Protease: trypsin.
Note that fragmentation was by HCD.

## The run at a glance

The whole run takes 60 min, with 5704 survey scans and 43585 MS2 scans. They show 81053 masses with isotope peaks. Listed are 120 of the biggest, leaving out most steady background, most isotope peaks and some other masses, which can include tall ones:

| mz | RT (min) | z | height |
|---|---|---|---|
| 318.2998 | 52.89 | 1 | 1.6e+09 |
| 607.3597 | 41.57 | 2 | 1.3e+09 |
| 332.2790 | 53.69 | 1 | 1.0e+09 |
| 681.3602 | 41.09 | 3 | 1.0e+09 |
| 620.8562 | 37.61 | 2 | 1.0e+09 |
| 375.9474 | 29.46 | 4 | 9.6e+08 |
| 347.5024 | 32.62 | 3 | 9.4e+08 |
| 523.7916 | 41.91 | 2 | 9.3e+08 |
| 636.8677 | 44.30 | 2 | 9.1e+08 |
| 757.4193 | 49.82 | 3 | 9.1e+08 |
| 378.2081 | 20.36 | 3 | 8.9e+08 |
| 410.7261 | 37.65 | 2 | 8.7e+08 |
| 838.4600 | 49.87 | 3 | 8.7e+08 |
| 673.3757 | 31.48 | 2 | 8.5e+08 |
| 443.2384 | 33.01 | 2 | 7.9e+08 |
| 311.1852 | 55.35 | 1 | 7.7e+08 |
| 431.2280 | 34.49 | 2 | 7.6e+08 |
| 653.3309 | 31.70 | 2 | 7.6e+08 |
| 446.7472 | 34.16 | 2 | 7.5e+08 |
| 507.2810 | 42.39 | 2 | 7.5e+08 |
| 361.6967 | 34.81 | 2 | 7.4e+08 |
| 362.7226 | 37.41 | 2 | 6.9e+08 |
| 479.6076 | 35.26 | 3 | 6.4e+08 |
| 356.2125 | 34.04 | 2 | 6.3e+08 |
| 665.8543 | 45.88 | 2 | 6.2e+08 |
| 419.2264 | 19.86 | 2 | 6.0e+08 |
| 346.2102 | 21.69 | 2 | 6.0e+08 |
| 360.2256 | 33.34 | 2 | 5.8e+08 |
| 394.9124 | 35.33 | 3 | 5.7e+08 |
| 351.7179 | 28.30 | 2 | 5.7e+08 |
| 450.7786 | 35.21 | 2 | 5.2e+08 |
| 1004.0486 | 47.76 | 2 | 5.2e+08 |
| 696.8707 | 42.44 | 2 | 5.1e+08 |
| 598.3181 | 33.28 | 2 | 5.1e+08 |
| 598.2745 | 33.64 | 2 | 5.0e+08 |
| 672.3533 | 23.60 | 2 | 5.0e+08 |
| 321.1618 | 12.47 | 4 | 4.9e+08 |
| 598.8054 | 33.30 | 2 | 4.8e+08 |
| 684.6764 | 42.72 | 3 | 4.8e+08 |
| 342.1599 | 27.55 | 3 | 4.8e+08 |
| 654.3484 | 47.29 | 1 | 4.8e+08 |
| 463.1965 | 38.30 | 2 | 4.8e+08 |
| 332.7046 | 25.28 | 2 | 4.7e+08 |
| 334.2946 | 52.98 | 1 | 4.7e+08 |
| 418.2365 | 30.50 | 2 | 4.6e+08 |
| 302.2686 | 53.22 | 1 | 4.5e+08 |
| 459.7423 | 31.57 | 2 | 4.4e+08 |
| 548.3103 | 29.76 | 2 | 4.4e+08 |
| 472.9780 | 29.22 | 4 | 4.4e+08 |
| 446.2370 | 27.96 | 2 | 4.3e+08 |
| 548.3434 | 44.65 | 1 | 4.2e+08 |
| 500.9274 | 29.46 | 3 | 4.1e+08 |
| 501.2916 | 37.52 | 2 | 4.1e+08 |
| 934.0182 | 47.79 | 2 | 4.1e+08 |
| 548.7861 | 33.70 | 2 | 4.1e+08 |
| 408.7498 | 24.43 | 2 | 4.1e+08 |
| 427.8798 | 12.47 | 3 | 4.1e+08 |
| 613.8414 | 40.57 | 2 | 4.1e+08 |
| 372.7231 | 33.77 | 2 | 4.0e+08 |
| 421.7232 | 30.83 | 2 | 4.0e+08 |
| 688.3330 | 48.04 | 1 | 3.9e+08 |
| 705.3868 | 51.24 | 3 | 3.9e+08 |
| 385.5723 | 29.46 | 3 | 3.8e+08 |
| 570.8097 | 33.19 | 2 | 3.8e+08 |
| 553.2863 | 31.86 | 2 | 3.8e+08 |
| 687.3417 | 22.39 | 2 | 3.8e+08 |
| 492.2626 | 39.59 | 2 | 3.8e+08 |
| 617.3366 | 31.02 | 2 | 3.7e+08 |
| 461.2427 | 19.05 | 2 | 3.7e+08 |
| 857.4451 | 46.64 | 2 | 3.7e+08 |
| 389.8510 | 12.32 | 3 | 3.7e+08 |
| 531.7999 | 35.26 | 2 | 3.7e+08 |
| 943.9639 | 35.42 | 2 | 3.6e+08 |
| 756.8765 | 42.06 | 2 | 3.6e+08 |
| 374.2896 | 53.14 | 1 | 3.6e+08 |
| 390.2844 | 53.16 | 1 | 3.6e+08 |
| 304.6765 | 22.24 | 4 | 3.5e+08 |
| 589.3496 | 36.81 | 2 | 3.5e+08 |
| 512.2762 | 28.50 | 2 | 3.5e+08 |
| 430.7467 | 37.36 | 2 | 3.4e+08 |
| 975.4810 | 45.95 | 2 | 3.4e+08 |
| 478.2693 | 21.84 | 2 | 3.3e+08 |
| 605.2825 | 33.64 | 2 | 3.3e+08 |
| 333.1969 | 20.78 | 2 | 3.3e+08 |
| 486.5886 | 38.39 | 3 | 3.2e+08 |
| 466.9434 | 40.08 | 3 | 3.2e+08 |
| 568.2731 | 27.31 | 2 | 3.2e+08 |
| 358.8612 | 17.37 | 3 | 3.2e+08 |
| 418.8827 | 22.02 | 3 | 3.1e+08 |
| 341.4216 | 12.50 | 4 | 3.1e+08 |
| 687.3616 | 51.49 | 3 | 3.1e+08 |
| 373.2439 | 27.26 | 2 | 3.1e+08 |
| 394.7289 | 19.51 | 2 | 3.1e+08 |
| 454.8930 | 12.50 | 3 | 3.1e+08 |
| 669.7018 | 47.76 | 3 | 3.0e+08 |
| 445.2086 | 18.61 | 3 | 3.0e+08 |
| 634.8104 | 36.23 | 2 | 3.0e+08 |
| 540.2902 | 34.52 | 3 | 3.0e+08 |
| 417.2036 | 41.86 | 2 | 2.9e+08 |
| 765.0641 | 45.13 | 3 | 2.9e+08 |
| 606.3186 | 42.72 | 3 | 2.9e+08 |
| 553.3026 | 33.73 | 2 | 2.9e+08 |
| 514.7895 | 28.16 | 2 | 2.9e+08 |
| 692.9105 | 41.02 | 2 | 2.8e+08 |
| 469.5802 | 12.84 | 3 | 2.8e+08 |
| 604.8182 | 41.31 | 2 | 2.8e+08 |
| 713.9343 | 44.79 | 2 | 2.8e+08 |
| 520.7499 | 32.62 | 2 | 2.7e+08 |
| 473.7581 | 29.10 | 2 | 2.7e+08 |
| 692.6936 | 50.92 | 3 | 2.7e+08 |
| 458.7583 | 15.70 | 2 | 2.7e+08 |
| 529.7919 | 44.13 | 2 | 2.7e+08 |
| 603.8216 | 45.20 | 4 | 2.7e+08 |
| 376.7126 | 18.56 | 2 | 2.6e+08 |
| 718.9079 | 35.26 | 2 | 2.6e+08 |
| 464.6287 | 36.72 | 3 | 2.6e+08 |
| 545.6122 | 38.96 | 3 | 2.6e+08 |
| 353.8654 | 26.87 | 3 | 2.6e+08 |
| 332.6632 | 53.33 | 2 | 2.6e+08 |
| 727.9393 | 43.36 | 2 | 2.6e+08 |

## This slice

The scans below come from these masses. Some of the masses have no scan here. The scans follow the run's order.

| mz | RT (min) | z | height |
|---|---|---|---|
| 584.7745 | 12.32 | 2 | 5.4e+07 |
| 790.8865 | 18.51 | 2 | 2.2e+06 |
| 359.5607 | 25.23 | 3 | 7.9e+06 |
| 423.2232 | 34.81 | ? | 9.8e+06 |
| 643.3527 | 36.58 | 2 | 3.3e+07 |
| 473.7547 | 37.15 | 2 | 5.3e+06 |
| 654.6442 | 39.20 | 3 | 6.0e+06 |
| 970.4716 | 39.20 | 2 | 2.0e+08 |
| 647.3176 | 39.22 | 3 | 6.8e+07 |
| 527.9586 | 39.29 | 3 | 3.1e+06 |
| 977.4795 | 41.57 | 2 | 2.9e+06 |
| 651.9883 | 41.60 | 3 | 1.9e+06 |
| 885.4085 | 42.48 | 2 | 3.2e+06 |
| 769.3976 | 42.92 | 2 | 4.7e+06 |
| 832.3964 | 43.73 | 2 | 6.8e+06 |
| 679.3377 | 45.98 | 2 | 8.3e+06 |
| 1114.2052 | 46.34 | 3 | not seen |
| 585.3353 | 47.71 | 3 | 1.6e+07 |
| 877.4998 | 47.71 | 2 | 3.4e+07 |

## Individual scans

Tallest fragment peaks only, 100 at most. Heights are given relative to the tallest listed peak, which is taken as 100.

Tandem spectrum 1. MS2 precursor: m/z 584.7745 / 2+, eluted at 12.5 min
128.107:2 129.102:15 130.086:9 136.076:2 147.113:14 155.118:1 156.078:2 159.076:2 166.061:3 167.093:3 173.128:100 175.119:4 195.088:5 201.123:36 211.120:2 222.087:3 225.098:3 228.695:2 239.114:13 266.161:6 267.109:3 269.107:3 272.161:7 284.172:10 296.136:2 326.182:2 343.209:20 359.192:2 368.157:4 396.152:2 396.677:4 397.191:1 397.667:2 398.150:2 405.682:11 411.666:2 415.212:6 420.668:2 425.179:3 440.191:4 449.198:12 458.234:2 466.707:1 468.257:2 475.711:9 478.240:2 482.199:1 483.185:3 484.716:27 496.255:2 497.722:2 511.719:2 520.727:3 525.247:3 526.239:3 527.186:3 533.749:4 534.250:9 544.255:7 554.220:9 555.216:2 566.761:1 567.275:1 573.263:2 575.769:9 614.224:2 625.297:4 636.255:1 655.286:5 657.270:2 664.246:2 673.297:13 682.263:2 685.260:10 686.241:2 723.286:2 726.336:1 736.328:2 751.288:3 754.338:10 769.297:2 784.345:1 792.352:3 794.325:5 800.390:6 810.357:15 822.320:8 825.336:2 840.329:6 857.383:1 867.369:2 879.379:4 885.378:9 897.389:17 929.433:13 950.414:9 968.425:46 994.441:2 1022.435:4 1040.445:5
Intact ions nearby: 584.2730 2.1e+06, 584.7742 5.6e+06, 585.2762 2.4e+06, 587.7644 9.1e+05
Top hit: TVASHEEMHK
How sure: 99%
Other candidates: none
Assigned peaks: y1 = 147.113, y2 = 284.172, y3 = 415.212, y4 = 544.255, y5 = 673.297, y6 = 810.357, y6++ = 405.682, y7 = 897.389, y7++ = 449.198, y8 = 968.425, y8++ = 484.716, y9++ = 534.250, b2 = 201.123, b3 = 272.161, b4 = 359.192, b5 = 496.255, b6 = 625.297, b7 = 754.338, b8 = 885.378, b9 = 1022.435, b9++ = 511.719, y1-H2O = 129.102, y1-NH3 = 130.086, y2-H2O = 266.161, y4-H2O = 526.239, y5-H2O = 655.286, y6-H2O = 792.352, y6-H2O++ = 396.677, y7-H2O = 879.379, y7-H2O++ = 440.191, y8-H2O = 950.414, y8-H2O++ = 475.711, y9-H2O++ = 525.247, b5-H2O = 478.240, b7-H2O = 736.328, b8-H2O = 867.369, a2 = 173.128, a5 = 468.257, a8 = 857.383, a9 = 994.441, precursor-H2O++ = 575.769, internal AS = 159.076, internal SH = 225.098, internal HE-CO = 239.114, internal HE = 267.109, internal MH = 269.107, internal ASH = 296.136, internal HEE = 396.152, internal EMH = 398.150, internal ASHE = 425.179, internal SHEE = 483.185

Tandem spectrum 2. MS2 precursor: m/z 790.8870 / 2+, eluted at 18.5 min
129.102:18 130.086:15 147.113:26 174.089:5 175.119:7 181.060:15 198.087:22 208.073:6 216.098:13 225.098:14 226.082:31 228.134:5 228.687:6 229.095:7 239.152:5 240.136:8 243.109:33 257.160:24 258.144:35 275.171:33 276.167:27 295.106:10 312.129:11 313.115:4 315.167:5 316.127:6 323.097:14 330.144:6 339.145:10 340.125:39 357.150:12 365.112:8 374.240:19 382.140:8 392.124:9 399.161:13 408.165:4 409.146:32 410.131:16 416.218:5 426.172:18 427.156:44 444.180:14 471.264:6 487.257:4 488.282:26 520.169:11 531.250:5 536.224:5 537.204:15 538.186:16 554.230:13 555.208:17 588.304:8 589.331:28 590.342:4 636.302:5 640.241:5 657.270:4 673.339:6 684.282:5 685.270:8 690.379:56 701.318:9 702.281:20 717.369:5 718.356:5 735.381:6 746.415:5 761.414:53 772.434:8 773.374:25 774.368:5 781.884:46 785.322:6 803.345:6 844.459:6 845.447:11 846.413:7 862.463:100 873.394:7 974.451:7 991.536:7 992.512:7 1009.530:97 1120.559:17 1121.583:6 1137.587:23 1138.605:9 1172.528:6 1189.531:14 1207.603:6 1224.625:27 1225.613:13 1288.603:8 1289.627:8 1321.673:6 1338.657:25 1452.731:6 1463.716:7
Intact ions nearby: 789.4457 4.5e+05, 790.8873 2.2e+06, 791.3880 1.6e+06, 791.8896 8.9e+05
Top hit: QNNSQFTATTNVQK
How sure: 99%
Other candidates: none
Assigned peaks: y1 = 147.113, y2 = 275.171, y3 = 374.240, y4 = 488.282, y5 = 589.331, y6 = 690.379, y7 = 761.414, y8 = 862.463, y9 = 1009.530, y10 = 1137.587, y11 = 1224.625, y12 = 1338.657, b2 = 243.109, b3 = 357.150, b4 = 444.180, y1-H2O = 129.102, y1-NH3 = 130.086, y2-H2O = 257.160, y2-NH3 = 258.144, y8-H2O = 844.459, y9-NH3 = 992.512, y10-NH3 = 1120.559, y11-NH3 = 1207.603, b2-H2O = 225.098, b2-NH3 = 226.082, b3-H2O = 339.145, b3-NH3 = 340.125, b4-H2O = 426.172, b4-NH3 = 427.156, b5-H2O = 554.230, b6-NH3 = 702.281, b11-H2O = 1189.531, precursor-H2O++ = 781.884, internal SQ-H2O = 198.087, internal SQ = 216.098, internal VQ = 228.134, internal NN = 229.095, internal TNV = 315.167, internal NNS = 316.127

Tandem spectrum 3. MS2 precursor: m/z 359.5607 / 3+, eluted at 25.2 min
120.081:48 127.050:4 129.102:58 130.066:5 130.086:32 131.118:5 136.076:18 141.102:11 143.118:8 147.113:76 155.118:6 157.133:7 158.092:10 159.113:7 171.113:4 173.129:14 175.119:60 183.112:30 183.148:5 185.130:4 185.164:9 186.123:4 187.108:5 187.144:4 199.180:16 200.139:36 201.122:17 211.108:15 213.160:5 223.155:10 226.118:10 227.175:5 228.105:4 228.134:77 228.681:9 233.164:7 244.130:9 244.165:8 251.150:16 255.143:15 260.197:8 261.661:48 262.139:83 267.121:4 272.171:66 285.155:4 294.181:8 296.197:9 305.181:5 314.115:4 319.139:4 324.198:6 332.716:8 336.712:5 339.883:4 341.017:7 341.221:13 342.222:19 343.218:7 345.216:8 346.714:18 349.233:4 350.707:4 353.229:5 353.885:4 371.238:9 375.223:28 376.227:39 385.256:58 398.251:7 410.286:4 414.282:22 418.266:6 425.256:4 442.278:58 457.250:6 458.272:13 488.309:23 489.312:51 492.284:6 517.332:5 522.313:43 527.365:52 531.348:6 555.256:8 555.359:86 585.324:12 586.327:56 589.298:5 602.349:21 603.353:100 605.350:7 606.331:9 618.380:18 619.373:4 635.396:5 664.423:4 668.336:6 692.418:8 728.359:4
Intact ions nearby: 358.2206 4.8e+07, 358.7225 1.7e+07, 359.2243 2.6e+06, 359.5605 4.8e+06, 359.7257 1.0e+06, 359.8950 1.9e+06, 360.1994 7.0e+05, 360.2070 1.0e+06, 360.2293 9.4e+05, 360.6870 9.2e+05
Top hit: RITALHLPR
How sure: 99%
Other candidates: none
Assigned peaks: y1 = 175.119, y2 = 272.171, y3 = 385.256, y4 = 522.313, y4++ = 261.661, y5 = 635.396, b3 = 371.238, b3++ = 186.123, b4 = 442.278, b5 = 555.359, b6 = 692.418, b6++ = 346.714, y1-NH3 = 158.092, y2-NH3 = 255.143, b3-H2O = 353.229, a4 = 414.282, a5 = 527.365, a6 = 664.423, precursor-NH3+++ = 353.885

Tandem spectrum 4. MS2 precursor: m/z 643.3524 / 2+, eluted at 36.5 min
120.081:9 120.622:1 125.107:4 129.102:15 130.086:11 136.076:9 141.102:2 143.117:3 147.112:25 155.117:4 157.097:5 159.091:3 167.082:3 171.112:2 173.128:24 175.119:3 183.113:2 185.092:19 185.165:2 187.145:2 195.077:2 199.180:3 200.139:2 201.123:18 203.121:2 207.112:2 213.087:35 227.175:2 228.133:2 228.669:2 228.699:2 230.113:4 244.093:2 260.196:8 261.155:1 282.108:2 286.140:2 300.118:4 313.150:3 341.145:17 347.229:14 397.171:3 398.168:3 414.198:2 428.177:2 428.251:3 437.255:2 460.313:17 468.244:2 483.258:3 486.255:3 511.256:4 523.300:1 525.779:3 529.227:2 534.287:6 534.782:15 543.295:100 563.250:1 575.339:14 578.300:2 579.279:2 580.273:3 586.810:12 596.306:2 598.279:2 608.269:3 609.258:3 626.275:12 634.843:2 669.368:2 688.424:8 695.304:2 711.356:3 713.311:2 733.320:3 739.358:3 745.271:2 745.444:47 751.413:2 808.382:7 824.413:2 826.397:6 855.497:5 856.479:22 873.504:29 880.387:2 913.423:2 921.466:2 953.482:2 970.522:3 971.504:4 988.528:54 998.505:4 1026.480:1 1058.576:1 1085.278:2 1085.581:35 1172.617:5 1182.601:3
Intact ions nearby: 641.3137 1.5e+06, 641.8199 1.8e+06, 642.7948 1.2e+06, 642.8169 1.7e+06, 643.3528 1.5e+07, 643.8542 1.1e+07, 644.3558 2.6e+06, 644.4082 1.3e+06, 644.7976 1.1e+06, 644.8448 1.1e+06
Top hit: LSPDQGLDLSIK
How sure: 99%
Other candidates: none
Assigned peaks: y1 = 147.112, y2 = 260.196, y3 = 347.229, y4 = 460.313, y5 = 575.339, y6 = 688.424, y7 = 745.444, y8 = 873.504, y8++ = 437.255, y9 = 988.528, y10 = 1085.581, y10++ = 543.295, y11 = 1172.617, y11++ = 586.810, b2 = 201.123, b6 = 598.279, b8 = 826.397, y1-H2O = 129.102, y1-NH3 = 130.086, y8-H2O = 855.497, y8-NH3 = 856.479, y8-H2O++ = 428.251, y9-H2O = 970.522, y9-NH3 = 971.504, y9-NH3++ = 486.255, y10-H2O++ = 534.287, y10-NH3++ = 534.782, y11-NH3++ = 578.300, b2-H2O = 183.113, b6-H2O = 580.273, b8-H2O = 808.382, b9-H2O = 921.466, a2 = 173.128, precursor-NH3++ = 634.843, internal GL-CO = 143.117, internal SP-CO = 157.097, internal SP-H2O = 167.082, internal GL = 171.112, internal SP = 185.092, internal PD = 213.087, internal DQ = 244.093, internal SPD-H2O = 282.108, internal GLD = 286.140, internal SPD = 300.118, internal PDQ = 341.145, internal PDQG = 398.168, internal DQGL = 414.198, internal SPDQ = 428.177, internal PDQGLD = 626.275

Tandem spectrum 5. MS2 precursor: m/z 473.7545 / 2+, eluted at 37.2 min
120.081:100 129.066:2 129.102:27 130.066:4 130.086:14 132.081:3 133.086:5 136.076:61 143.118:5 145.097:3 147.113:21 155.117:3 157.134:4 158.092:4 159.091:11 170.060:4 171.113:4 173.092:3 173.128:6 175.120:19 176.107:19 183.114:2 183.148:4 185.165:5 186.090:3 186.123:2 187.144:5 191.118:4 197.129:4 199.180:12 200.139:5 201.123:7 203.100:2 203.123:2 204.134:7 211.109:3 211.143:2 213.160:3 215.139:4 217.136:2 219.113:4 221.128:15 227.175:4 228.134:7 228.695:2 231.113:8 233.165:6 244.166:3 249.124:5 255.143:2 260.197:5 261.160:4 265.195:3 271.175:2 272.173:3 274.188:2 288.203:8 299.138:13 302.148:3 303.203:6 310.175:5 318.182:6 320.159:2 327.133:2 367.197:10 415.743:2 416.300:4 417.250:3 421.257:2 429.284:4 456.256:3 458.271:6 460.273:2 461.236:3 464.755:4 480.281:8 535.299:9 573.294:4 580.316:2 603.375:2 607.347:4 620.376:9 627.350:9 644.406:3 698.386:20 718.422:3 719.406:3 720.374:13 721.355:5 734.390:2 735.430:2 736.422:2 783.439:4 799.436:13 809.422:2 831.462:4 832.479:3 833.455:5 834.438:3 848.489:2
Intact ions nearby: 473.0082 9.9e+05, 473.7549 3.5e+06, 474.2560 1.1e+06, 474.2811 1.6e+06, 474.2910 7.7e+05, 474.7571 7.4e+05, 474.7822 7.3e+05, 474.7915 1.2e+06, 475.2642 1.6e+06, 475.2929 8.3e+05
Top hit: FTAFLGYK
How sure: 99%
Other candidates: none
Assigned peaks: y1 = 147.113, y2 = 310.175, y3 = 367.197, y4 = 480.281, y5 = 627.350, y6 = 698.386, y7 = 799.436, b2 = 249.124, b3 = 320.159, b5 = 580.316, y1-H2O = 129.102, y1-NH3 = 130.086, b2-H2O = 231.113, b3-H2O = 302.148, a2 = 221.128, internal LG-CO = 143.118, internal TA-CO = 145.097, internal LG = 171.113, internal TA = 173.092, internal AF-CO = 191.118, internal AF = 219.113, internal FL-CO = 233.165, internal FL = 261.160, internal FLG = 318.182, immonium F = 120.081, immonium Y = 136.076

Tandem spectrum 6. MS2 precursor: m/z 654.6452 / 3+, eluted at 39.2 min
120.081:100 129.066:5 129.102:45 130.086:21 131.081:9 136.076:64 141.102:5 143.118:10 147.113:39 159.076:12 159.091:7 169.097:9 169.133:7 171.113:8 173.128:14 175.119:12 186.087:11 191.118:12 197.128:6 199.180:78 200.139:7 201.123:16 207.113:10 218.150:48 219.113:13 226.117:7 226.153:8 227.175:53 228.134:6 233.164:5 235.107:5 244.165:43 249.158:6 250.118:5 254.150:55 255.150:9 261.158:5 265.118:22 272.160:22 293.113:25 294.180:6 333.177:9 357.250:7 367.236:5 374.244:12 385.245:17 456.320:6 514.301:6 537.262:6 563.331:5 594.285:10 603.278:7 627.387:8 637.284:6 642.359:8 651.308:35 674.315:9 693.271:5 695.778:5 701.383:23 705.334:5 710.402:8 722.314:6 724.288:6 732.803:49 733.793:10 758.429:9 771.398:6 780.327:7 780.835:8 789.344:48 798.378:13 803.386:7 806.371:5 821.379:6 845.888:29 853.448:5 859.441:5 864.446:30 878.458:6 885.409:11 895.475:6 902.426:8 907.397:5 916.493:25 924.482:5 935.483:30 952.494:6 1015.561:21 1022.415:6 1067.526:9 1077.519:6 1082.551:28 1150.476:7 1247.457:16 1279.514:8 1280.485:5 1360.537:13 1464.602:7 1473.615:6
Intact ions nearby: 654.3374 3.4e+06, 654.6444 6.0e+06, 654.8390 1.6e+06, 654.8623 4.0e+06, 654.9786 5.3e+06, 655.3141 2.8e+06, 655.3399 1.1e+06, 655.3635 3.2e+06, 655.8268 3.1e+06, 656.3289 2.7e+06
Top hit: ASIILGQEQDSFGGGFDAK + a sodium ion in place of a proton (+21.982 Da) (site open)
How sure: 90%
Other candidates: none
Assigned peaks: y1 = 147.113, y2 = 218.150, y3 = 333.177, y5 = 537.262, y6 = 594.285, y7 = 651.308, y8 = 798.378, y9 = 885.409, y10 = 1022.415, y11 = 1150.476, y12 = 1279.514, y14 = 1464.602, y14++ = 732.803, y15++ = 789.344, y16++ = 845.888, y17++ = 902.426, b2 = 159.076, b3 = 272.160, b4 = 385.245, b10 = 1077.519, y1-H2O = 129.102, y1-NH3 = 130.086, y2-H2O = 200.139, y2-NH3 = 201.123, y13-NH3++ = 695.778, y14-NH3++ = 724.288, y15-NH3++ = 780.835, b3-H2O = 254.150, b4-H2O = 367.236, a2 = 131.081, a3 = 244.165, a4 = 357.250, internal LG-CO = 143.118, internal LG = 171.113, internal GQ = 186.087, internal II-CO = 199.180, internal SF-CO = 207.113, internal II = 227.175, internal SF = 235.107, immonium F = 120.081

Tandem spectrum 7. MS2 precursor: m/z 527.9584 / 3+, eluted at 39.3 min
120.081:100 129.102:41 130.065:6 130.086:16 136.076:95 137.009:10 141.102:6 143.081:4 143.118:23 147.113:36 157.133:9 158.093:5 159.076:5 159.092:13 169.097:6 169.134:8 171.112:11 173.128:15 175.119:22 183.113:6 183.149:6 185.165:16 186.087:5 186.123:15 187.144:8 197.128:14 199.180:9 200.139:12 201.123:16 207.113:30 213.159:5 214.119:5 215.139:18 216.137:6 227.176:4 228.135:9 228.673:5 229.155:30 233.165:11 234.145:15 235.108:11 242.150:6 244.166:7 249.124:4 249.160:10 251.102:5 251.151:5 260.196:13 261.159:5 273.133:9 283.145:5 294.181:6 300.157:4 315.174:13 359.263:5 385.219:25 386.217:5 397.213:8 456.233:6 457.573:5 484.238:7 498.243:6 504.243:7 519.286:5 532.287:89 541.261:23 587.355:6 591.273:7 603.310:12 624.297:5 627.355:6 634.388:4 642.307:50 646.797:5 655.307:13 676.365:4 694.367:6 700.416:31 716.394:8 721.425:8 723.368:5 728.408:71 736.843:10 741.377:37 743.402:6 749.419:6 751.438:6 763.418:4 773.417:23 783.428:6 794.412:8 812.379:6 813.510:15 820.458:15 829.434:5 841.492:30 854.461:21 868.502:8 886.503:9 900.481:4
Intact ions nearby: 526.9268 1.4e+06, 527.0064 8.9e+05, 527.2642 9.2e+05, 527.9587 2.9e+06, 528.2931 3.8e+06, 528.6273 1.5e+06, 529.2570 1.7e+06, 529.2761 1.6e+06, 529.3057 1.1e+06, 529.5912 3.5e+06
Top hit: RLDFPVIVTGSYSK
How sure: 99%
Other candidates: none
Assigned peaks: y1 = 147.113, y2 = 234.145, y4 = 484.238, y5 = 541.261, y6 = 642.307, y7 = 741.377, y8 = 854.461, b3 = 385.219, b4 = 532.287, b5++ = 315.174, b6 = 728.408, b7 = 841.492, y1-H2O = 129.102, y1-NH3 = 130.086, y2-H2O = 216.137, y6-H2O = 624.297, y7-H2O = 723.368, a6 = 700.416, internal TG = 159.076, internal PV-CO = 169.134, internal VT-CO = 173.128, internal VT-H2O = 183.113, internal VI-CO = 185.165, internal PV = 197.128, internal VT = 201.123, internal VI = 213.159, internal SY = 251.102, immonium F = 120.081, immonium Y = 136.076

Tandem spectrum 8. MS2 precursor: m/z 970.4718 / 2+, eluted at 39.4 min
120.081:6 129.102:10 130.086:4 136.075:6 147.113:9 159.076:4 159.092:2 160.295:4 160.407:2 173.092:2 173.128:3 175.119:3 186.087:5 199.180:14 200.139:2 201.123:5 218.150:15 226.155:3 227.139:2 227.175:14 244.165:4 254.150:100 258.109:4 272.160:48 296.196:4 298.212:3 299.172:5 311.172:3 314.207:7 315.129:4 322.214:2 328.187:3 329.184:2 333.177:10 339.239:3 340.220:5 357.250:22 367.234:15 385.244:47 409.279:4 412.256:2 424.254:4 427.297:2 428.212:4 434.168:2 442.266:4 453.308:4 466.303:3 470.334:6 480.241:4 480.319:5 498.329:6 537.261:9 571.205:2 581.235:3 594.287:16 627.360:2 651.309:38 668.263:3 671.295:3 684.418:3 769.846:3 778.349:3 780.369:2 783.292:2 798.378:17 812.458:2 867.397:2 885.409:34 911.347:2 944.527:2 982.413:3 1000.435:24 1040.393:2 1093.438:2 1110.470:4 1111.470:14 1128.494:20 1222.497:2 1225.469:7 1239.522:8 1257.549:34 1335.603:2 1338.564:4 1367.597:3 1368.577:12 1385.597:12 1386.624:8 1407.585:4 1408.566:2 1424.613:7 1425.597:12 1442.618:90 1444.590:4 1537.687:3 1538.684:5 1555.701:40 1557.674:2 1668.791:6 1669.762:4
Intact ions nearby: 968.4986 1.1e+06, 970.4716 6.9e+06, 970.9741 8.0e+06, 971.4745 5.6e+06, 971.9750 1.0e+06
Against scan 6, this peptide measures about 21.98 Da lighter. Recurring here: scan 6's y1, y2, y3, y5, y6, y7, y8 and y9. Shifted by that mass, divided by the ion's charge: scan 6's y10 to 1000.435, y11 to 1128.494, y14 to 1442.618, y15++ to 778.349.
Top hit: ASIILGQEQDSFGGGFDAK
How sure: 99%
Other candidates: none
Assigned peaks: y1 = 147.113, y2 = 218.150, y3 = 333.177, y4 = 480.241, y5 = 537.261, y6 = 594.287, y7 = 651.309, y8 = 798.378, y9 = 885.409, y10 = 1000.435, y11 = 1128.494, y13 = 1385.597, y14 = 1442.618, y15 = 1555.701, y15++ = 778.349, y16 = 1668.791, b2 = 159.076, b3 = 272.160, b4 = 385.244, b5 = 498.329, y1-H2O = 129.102, y1-NH3 = 130.086, y2-H2O = 200.139, y2-NH3 = 201.123, y8-H2O = 780.369, y9-H2O = 867.397, y11-NH3 = 1111.470, y12-H2O = 1239.522, y13-NH3 = 1368.577, y14-H2O = 1424.613, y14-NH3 = 1425.597, y15-H2O = 1537.687, y15-NH3 = 1538.684, y15-NH3++ = 769.846, b3-H2O = 254.150, b4-H2O = 367.234, b5-H2O = 480.319, a3 = 244.165, a4 = 357.250, a5 = 470.334, internal GQ = 186.087, internal II-CO = 199.180, internal II = 227.175, internal QE = 258.109, internal SII-H2O = 296.196, internal LGQ = 299.172, internal SII = 314.207, internal GQE = 315.129, internal ILGQ = 412.256, internal LGQE = 428.212, immonium F = 120.081

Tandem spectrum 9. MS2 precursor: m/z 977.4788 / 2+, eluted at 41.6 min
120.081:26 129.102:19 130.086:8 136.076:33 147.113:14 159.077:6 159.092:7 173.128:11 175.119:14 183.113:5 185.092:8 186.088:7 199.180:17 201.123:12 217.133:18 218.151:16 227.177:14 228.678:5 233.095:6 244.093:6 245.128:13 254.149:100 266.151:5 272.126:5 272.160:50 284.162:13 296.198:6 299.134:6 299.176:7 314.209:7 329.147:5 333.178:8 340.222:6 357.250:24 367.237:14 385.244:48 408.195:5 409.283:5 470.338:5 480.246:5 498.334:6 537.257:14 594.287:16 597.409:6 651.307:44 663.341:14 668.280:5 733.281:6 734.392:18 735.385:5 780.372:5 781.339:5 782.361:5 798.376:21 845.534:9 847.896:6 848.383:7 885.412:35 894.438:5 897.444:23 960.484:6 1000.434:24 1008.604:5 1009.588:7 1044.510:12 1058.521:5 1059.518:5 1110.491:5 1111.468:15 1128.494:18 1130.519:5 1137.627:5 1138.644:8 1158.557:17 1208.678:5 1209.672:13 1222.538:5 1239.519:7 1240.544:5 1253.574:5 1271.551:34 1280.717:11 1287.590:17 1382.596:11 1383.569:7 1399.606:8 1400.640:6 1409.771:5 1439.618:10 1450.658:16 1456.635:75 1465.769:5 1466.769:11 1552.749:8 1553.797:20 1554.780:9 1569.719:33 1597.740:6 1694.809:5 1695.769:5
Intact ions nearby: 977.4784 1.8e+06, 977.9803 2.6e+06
Relative to scan 8, this peptide measures about 14.01 Da heavier. Shared peaks include scan 8's y3, y4, y6, y7, y8, y9, y10 and y11. Shifted by that mass: that scan's y13 to 1399.606, y14 to 1456.635, y15 to 1569.719.
Top hit: ASIILGQE[+14.0157]QDSFGGGFDAK
How sure: 90%
Other candidates: none
Assigned peaks: y1 = 147.113, y2 = 218.151, y3 = 333.178, y4 = 480.246, y6 = 594.287, y7 = 651.307, y8 = 798.376, y9 = 885.412, y10 = 1000.434, y11 = 1128.494, y12 = 1271.551, y13 = 1399.606, y14 = 1456.635, y15 = 1569.719, b2 = 159.077, b3 = 272.160, b4 = 385.244, b5 = 498.334, y1-H2O = 129.102, y1-NH3 = 130.086, y2-NH3 = 201.123, y8-H2O = 780.372, y11-H2O = 1110.491, y11-NH3 = 1111.468, y13-NH3 = 1382.596, y14-NH3 = 1439.618, b3-H2O = 254.149, b4-H2O = 367.237, a4 = 357.250, internal GQ = 186.088, internal II-CO = 199.180, internal II = 227.177, internal QD = 244.093, internal QE[+14.0157] = 272.126, internal SII-H2O = 296.198, internal SII = 314.209, internal GQE[+14.0157] = 329.147, immonium F = 120.081

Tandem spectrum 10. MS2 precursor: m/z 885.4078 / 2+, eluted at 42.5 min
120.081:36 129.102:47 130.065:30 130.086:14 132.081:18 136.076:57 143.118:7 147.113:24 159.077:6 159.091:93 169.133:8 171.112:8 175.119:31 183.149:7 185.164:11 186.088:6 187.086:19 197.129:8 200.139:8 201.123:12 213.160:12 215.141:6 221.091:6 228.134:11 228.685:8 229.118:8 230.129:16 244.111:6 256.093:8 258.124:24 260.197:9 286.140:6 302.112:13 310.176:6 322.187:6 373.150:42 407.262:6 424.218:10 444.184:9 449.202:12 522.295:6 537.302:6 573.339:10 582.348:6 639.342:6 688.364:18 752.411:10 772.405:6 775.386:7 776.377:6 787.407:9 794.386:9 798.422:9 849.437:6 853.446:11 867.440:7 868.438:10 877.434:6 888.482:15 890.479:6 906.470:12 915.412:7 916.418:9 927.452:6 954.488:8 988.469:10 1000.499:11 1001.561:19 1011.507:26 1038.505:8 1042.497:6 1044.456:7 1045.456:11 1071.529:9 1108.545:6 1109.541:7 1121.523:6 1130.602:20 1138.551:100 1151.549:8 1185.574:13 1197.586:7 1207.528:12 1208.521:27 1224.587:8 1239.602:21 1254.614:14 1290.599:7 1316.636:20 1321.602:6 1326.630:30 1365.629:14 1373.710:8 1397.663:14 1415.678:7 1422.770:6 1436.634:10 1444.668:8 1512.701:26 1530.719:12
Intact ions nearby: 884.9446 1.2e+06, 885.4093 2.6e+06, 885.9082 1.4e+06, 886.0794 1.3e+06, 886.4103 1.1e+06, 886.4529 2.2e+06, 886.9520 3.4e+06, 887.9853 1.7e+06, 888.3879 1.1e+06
Top hit: AWDASTPNESEFLFR
How sure: 99%
Other candidates: none
Assigned peaks: y1 = 175.119, y2 = 322.187, y4 = 582.348, y6 = 798.422, y7 = 927.452, y9 = 1138.551, y10 = 1239.602, y11 = 1326.630, y12 = 1397.663, y13 = 1512.701, b2 = 258.124, b3 = 373.150, b4 = 444.184, y9-NH3 = 1121.523, a2 = 230.129, internal STP = 286.140, immonium F = 120.081, immonium W = 159.091

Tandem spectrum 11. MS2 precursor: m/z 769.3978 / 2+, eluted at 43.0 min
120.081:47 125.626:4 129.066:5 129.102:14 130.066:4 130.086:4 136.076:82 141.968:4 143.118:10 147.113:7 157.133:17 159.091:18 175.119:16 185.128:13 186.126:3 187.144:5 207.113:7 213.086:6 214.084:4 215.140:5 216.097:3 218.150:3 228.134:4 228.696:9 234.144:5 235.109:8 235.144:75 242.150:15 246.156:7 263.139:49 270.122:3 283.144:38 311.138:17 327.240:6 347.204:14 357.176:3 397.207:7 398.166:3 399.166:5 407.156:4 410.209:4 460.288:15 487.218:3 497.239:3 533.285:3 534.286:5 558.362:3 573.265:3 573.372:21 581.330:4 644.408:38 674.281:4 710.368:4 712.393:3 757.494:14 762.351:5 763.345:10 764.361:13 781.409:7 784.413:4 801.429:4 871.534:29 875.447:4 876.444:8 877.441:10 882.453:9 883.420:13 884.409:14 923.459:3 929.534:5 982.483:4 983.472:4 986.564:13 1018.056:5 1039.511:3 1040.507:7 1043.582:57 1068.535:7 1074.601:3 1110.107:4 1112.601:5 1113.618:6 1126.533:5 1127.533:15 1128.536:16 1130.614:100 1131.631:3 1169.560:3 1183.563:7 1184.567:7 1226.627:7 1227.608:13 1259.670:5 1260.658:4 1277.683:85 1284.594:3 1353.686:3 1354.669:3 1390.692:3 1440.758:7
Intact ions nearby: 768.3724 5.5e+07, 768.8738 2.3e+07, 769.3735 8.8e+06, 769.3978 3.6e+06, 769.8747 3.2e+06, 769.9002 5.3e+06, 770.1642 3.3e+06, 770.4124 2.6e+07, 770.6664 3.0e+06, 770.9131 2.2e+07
Top hit: ALGIDWTAEAIYSK
How sure: 99%
Other candidates: none
Assigned peaks: y1 = 147.113, y2 = 234.144, y3 = 397.207, y5 = 581.330, y6 = 710.368, y7 = 781.409, y8 = 882.453, y9 = 1068.535, y10 = 1183.563, b2 = 185.128, b3 = 242.150, y1-H2O = 129.102, y1-NH3 = 130.086, a2 = 157.133, immonium Y = 136.076, immonium W = 159.091, y10 iso1 = 1184.567

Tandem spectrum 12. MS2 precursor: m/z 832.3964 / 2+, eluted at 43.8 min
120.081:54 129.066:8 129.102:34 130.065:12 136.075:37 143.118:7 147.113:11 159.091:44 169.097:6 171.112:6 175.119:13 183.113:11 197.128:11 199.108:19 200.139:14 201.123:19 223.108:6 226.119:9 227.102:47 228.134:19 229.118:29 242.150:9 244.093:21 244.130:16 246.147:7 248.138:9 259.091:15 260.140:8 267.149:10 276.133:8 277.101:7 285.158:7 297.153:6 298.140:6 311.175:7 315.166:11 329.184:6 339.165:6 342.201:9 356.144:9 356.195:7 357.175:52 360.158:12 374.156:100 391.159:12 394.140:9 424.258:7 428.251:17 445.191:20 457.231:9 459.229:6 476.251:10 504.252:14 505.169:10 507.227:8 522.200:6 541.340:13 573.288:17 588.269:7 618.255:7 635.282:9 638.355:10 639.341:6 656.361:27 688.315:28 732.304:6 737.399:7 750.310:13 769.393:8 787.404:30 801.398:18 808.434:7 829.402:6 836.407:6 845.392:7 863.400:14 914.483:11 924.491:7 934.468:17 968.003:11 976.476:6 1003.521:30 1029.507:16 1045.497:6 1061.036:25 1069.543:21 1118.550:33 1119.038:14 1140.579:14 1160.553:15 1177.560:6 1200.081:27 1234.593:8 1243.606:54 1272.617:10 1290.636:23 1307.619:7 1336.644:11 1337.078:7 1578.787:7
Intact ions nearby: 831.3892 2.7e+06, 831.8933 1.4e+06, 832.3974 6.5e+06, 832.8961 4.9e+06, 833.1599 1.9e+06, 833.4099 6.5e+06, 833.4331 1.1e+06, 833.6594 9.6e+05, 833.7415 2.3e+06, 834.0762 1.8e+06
Top hit: LDQFMDLIDKAPEE
How sure: 99%
Other candidates: none
Assigned peaks: y2 = 277.101, y3 = 374.156, y4 = 445.191, y5 = 573.288, y6 = 688.315, y7 = 801.398, y8 = 914.483, y9 = 1029.507, y10 = 1160.553, y11 = 1307.619, b2 = 229.118, b3 = 357.175, b5 = 635.282, b6 = 750.310, b7 = 863.400, b8 = 976.476, b11 = 1290.636, y2-H2O = 259.091, y3-H2O = 356.144, b3-H2O = 339.165, b5-NH3 = 618.255, b6-H2O = 732.304, b7-H2O = 845.392, b11-H2O = 1272.617, a2 = 201.123, a3 = 329.184, internal APE = 298.140, internal DKA = 315.166, internal DLI = 342.201, internal MDL = 360.158, internal DQF = 391.159, internal FMD = 394.140, internal IDKA = 428.251, internal DLID = 457.231, internal FMDL = 507.227, internal DQFM = 522.200, immonium F = 120.081

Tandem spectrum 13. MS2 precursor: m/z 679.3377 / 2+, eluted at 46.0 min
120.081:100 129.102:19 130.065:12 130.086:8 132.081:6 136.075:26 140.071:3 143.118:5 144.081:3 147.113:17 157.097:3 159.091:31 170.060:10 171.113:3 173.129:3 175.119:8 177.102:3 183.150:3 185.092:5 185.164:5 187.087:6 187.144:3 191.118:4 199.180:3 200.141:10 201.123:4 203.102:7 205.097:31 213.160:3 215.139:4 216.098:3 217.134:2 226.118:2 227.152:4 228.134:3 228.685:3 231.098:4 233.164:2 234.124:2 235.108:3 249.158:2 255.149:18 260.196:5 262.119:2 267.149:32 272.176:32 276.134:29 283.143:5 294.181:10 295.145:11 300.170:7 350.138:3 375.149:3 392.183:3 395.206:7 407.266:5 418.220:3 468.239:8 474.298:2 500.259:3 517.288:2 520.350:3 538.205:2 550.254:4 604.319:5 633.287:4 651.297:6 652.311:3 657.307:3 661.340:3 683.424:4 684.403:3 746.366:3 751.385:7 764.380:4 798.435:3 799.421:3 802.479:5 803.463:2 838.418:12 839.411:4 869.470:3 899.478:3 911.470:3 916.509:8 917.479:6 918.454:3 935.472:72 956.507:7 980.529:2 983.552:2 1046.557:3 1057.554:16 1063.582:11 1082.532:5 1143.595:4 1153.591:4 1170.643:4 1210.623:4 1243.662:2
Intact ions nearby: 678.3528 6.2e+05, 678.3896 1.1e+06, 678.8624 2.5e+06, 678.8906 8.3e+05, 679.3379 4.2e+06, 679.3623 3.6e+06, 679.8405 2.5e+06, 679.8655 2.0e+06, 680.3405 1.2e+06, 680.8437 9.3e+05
Top hit: FGAFPSFSVGWR
How sure: 99%
Other candidates: none
Assigned peaks: y1 = 175.119, y3 = 418.220, y4 = 517.288, y5 = 604.319, y6 = 751.385, y7 = 838.418, y8 = 935.472, y8++ = 468.239, y9 = 1082.532, b2 = 205.097, b3 = 276.134, y4-NH3 = 500.259, y8-NH3 = 918.454, b2-H2O = 187.087, a2 = 177.102, internal VG-CO = 129.102, internal VG = 157.097, internal PS = 185.092, internal SF = 235.108, immonium F = 120.081, immonium W = 159.091

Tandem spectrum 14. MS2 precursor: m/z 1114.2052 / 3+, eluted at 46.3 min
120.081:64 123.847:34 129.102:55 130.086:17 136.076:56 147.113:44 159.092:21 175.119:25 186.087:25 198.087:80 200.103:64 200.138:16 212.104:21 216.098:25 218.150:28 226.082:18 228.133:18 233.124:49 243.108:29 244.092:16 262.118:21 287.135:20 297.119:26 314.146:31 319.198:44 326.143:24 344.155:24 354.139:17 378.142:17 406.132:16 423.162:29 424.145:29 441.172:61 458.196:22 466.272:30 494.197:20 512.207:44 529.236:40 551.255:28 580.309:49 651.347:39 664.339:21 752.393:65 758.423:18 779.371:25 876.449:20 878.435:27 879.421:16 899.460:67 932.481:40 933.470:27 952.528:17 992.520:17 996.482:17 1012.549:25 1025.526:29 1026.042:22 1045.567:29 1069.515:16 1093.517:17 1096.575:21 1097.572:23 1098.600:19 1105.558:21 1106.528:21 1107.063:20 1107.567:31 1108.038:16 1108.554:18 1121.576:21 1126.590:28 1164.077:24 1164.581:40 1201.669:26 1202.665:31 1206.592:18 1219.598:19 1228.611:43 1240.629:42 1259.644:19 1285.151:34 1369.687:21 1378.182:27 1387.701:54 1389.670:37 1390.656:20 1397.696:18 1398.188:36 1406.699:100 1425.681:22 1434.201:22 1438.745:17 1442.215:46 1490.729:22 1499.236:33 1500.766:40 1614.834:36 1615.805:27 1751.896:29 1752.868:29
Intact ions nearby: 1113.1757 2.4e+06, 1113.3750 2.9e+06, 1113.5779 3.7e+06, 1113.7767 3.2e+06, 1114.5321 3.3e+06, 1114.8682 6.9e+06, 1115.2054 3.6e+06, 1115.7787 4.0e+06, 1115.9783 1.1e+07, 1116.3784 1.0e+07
Top hit: GSAQNAGGEIENYGIQHNIFNNLFTANFTAK
How sure: 99%
Other candidates: none
Assigned peaks: y1 = 147.113, y2 = 218.150, y3 = 319.198, y4 = 466.272, y5 = 580.309, y6 = 651.347, y7 = 752.393, y8 = 899.460, y9 = 1012.549, y10 = 1126.590, y11 = 1240.629, y12 = 1387.701, y13 = 1500.766, y14 = 1614.834, y15 = 1751.896, y15++ = 876.449, y18++ = 1025.526, y19++ = 1107.063, y20++ = 1164.077, y21++ = 1228.611, y22++ = 1285.151, y24++ = 1378.182, y25++ = 1406.699, y26++ = 1442.215, y27++ = 1499.236, b3 = 216.098, b4 = 344.155, b5 = 458.196, b6 = 529.236, y1-H2O = 129.102, y1-NH3 = 130.086, y2-H2O = 200.138, y12-H2O = 1369.687, y21-H2O++ = 1219.598, y25-H2O++ = 1397.696, y25-NH3++ = 1398.188, y27-NH3++ = 1490.729, b3-H2O = 198.087, b4-H2O = 326.143, b5-NH3 = 441.172, b6-NH3 = 512.207, internal NA = 186.087, internal AQ = 200.103, internal EN-H2O = 226.082, internal NI = 228.133, internal QN = 243.108, internal EN = 244.092, internal FN = 262.118, internal SAQ = 287.135, internal AQN = 314.146, immonium F = 120.081, immonium Y = 136.076, y19++ iso1 = 1107.567, y20++ iso1 = 1164.581

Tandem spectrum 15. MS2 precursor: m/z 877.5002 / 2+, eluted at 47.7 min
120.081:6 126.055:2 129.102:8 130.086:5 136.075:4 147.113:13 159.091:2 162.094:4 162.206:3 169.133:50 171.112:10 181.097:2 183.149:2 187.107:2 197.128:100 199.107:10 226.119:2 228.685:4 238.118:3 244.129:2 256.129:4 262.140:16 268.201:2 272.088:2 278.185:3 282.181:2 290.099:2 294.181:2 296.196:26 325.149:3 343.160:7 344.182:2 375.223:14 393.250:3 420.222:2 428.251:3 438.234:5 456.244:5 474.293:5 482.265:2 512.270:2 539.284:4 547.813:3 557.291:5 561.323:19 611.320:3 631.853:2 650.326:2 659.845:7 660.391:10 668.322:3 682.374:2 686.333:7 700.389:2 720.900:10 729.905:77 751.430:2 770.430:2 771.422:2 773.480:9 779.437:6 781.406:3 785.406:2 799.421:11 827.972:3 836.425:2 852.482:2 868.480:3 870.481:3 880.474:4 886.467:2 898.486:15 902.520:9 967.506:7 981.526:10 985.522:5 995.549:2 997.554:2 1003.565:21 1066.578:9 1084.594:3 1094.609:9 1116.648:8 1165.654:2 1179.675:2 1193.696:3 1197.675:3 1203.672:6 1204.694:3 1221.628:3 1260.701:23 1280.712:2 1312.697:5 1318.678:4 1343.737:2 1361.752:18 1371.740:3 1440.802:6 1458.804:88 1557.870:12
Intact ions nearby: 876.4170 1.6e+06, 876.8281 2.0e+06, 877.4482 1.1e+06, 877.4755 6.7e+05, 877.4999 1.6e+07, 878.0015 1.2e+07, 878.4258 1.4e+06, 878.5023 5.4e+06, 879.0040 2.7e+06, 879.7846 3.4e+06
Top hit: VPVPTGSLTELVSVLDK
How sure: 99%
Other candidates: none
Assigned peaks: y1 = 147.113, y2 = 262.140, y3 = 375.223, y4 = 474.293, y5 = 561.323, y6 = 660.391, y7 = 773.480, y8 = 902.520, y9 = 1003.565, y10 = 1116.648, y11 = 1203.672, y12 = 1260.701, y13 = 1361.752, y14 = 1458.804, y14++ = 729.905, y15 = 1557.870, y15++ = 779.437, y16++ = 827.972, b2 = 197.128, b3 = 296.196, b4 = 393.250, b8 = 751.430, b9 = 852.482, b10 = 981.526, b11 = 1094.609, b13 = 1280.712, y1-H2O = 129.102, y1-NH3 = 130.086, y2-H2O = 244.129, y13-H2O = 1343.737, y14-H2O = 1440.802, y14-H2O++ = 720.900, y15-H2O++ = 770.430, b3-H2O = 278.185, a2 = 169.133, a3 = 268.201, internal PT-CO = 171.112, internal PT-H2O = 181.097, internal VS = 187.107, internal PT = 199.107, internal PTG-H2O = 238.118, internal PTG = 256.129, internal PVP = 294.181, internal PTGS = 343.160, internal LTE = 344.182, internal PTGSL = 456.244, internal PVPTGS = 539.284, internal PTGSLT = 557.291

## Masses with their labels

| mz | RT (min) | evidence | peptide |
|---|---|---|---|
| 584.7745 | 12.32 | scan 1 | TVASHEEMHK |
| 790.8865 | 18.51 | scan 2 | QNNSQFTATTNVQK |
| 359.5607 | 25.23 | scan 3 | RITALHLPR |
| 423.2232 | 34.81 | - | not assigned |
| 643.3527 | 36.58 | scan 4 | LSPDQGLDLSIK |
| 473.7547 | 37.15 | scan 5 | FTAFLGYK |
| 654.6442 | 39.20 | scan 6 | ASIILGQEQDSFGGGFDAK with a sodium ion in place of a proton (+21.982 Da); the site is not settled |
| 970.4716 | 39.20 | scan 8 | ASIILGQEQDSFGGGFDAK |
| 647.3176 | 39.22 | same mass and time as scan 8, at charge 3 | ASIILGQEQDSFGGGFDAK |
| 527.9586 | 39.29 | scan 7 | RLDFPVIVTGSYSK |
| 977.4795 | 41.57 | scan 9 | ASIILGQE[+14.0157]QDSFGGGFDAK |
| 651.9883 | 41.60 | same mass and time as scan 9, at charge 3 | ASIILGQE[+14.0157]QDSFGGGFDAK |
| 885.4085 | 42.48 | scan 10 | AWDASTPNESEFLFR |
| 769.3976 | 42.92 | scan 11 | ALGIDWTAEAIYSK |
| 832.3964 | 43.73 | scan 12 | LDQFMDLIDKAPEE |
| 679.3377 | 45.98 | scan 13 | FGAFPSFSVGWR |
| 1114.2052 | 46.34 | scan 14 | GSAQNAGGEIENYGIQHNIFNNLFTANFTAK |
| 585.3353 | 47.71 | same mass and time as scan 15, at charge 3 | VPVPTGSLTELVSVLDK |
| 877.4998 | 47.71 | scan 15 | VPVPTGSLTELVSVLDK |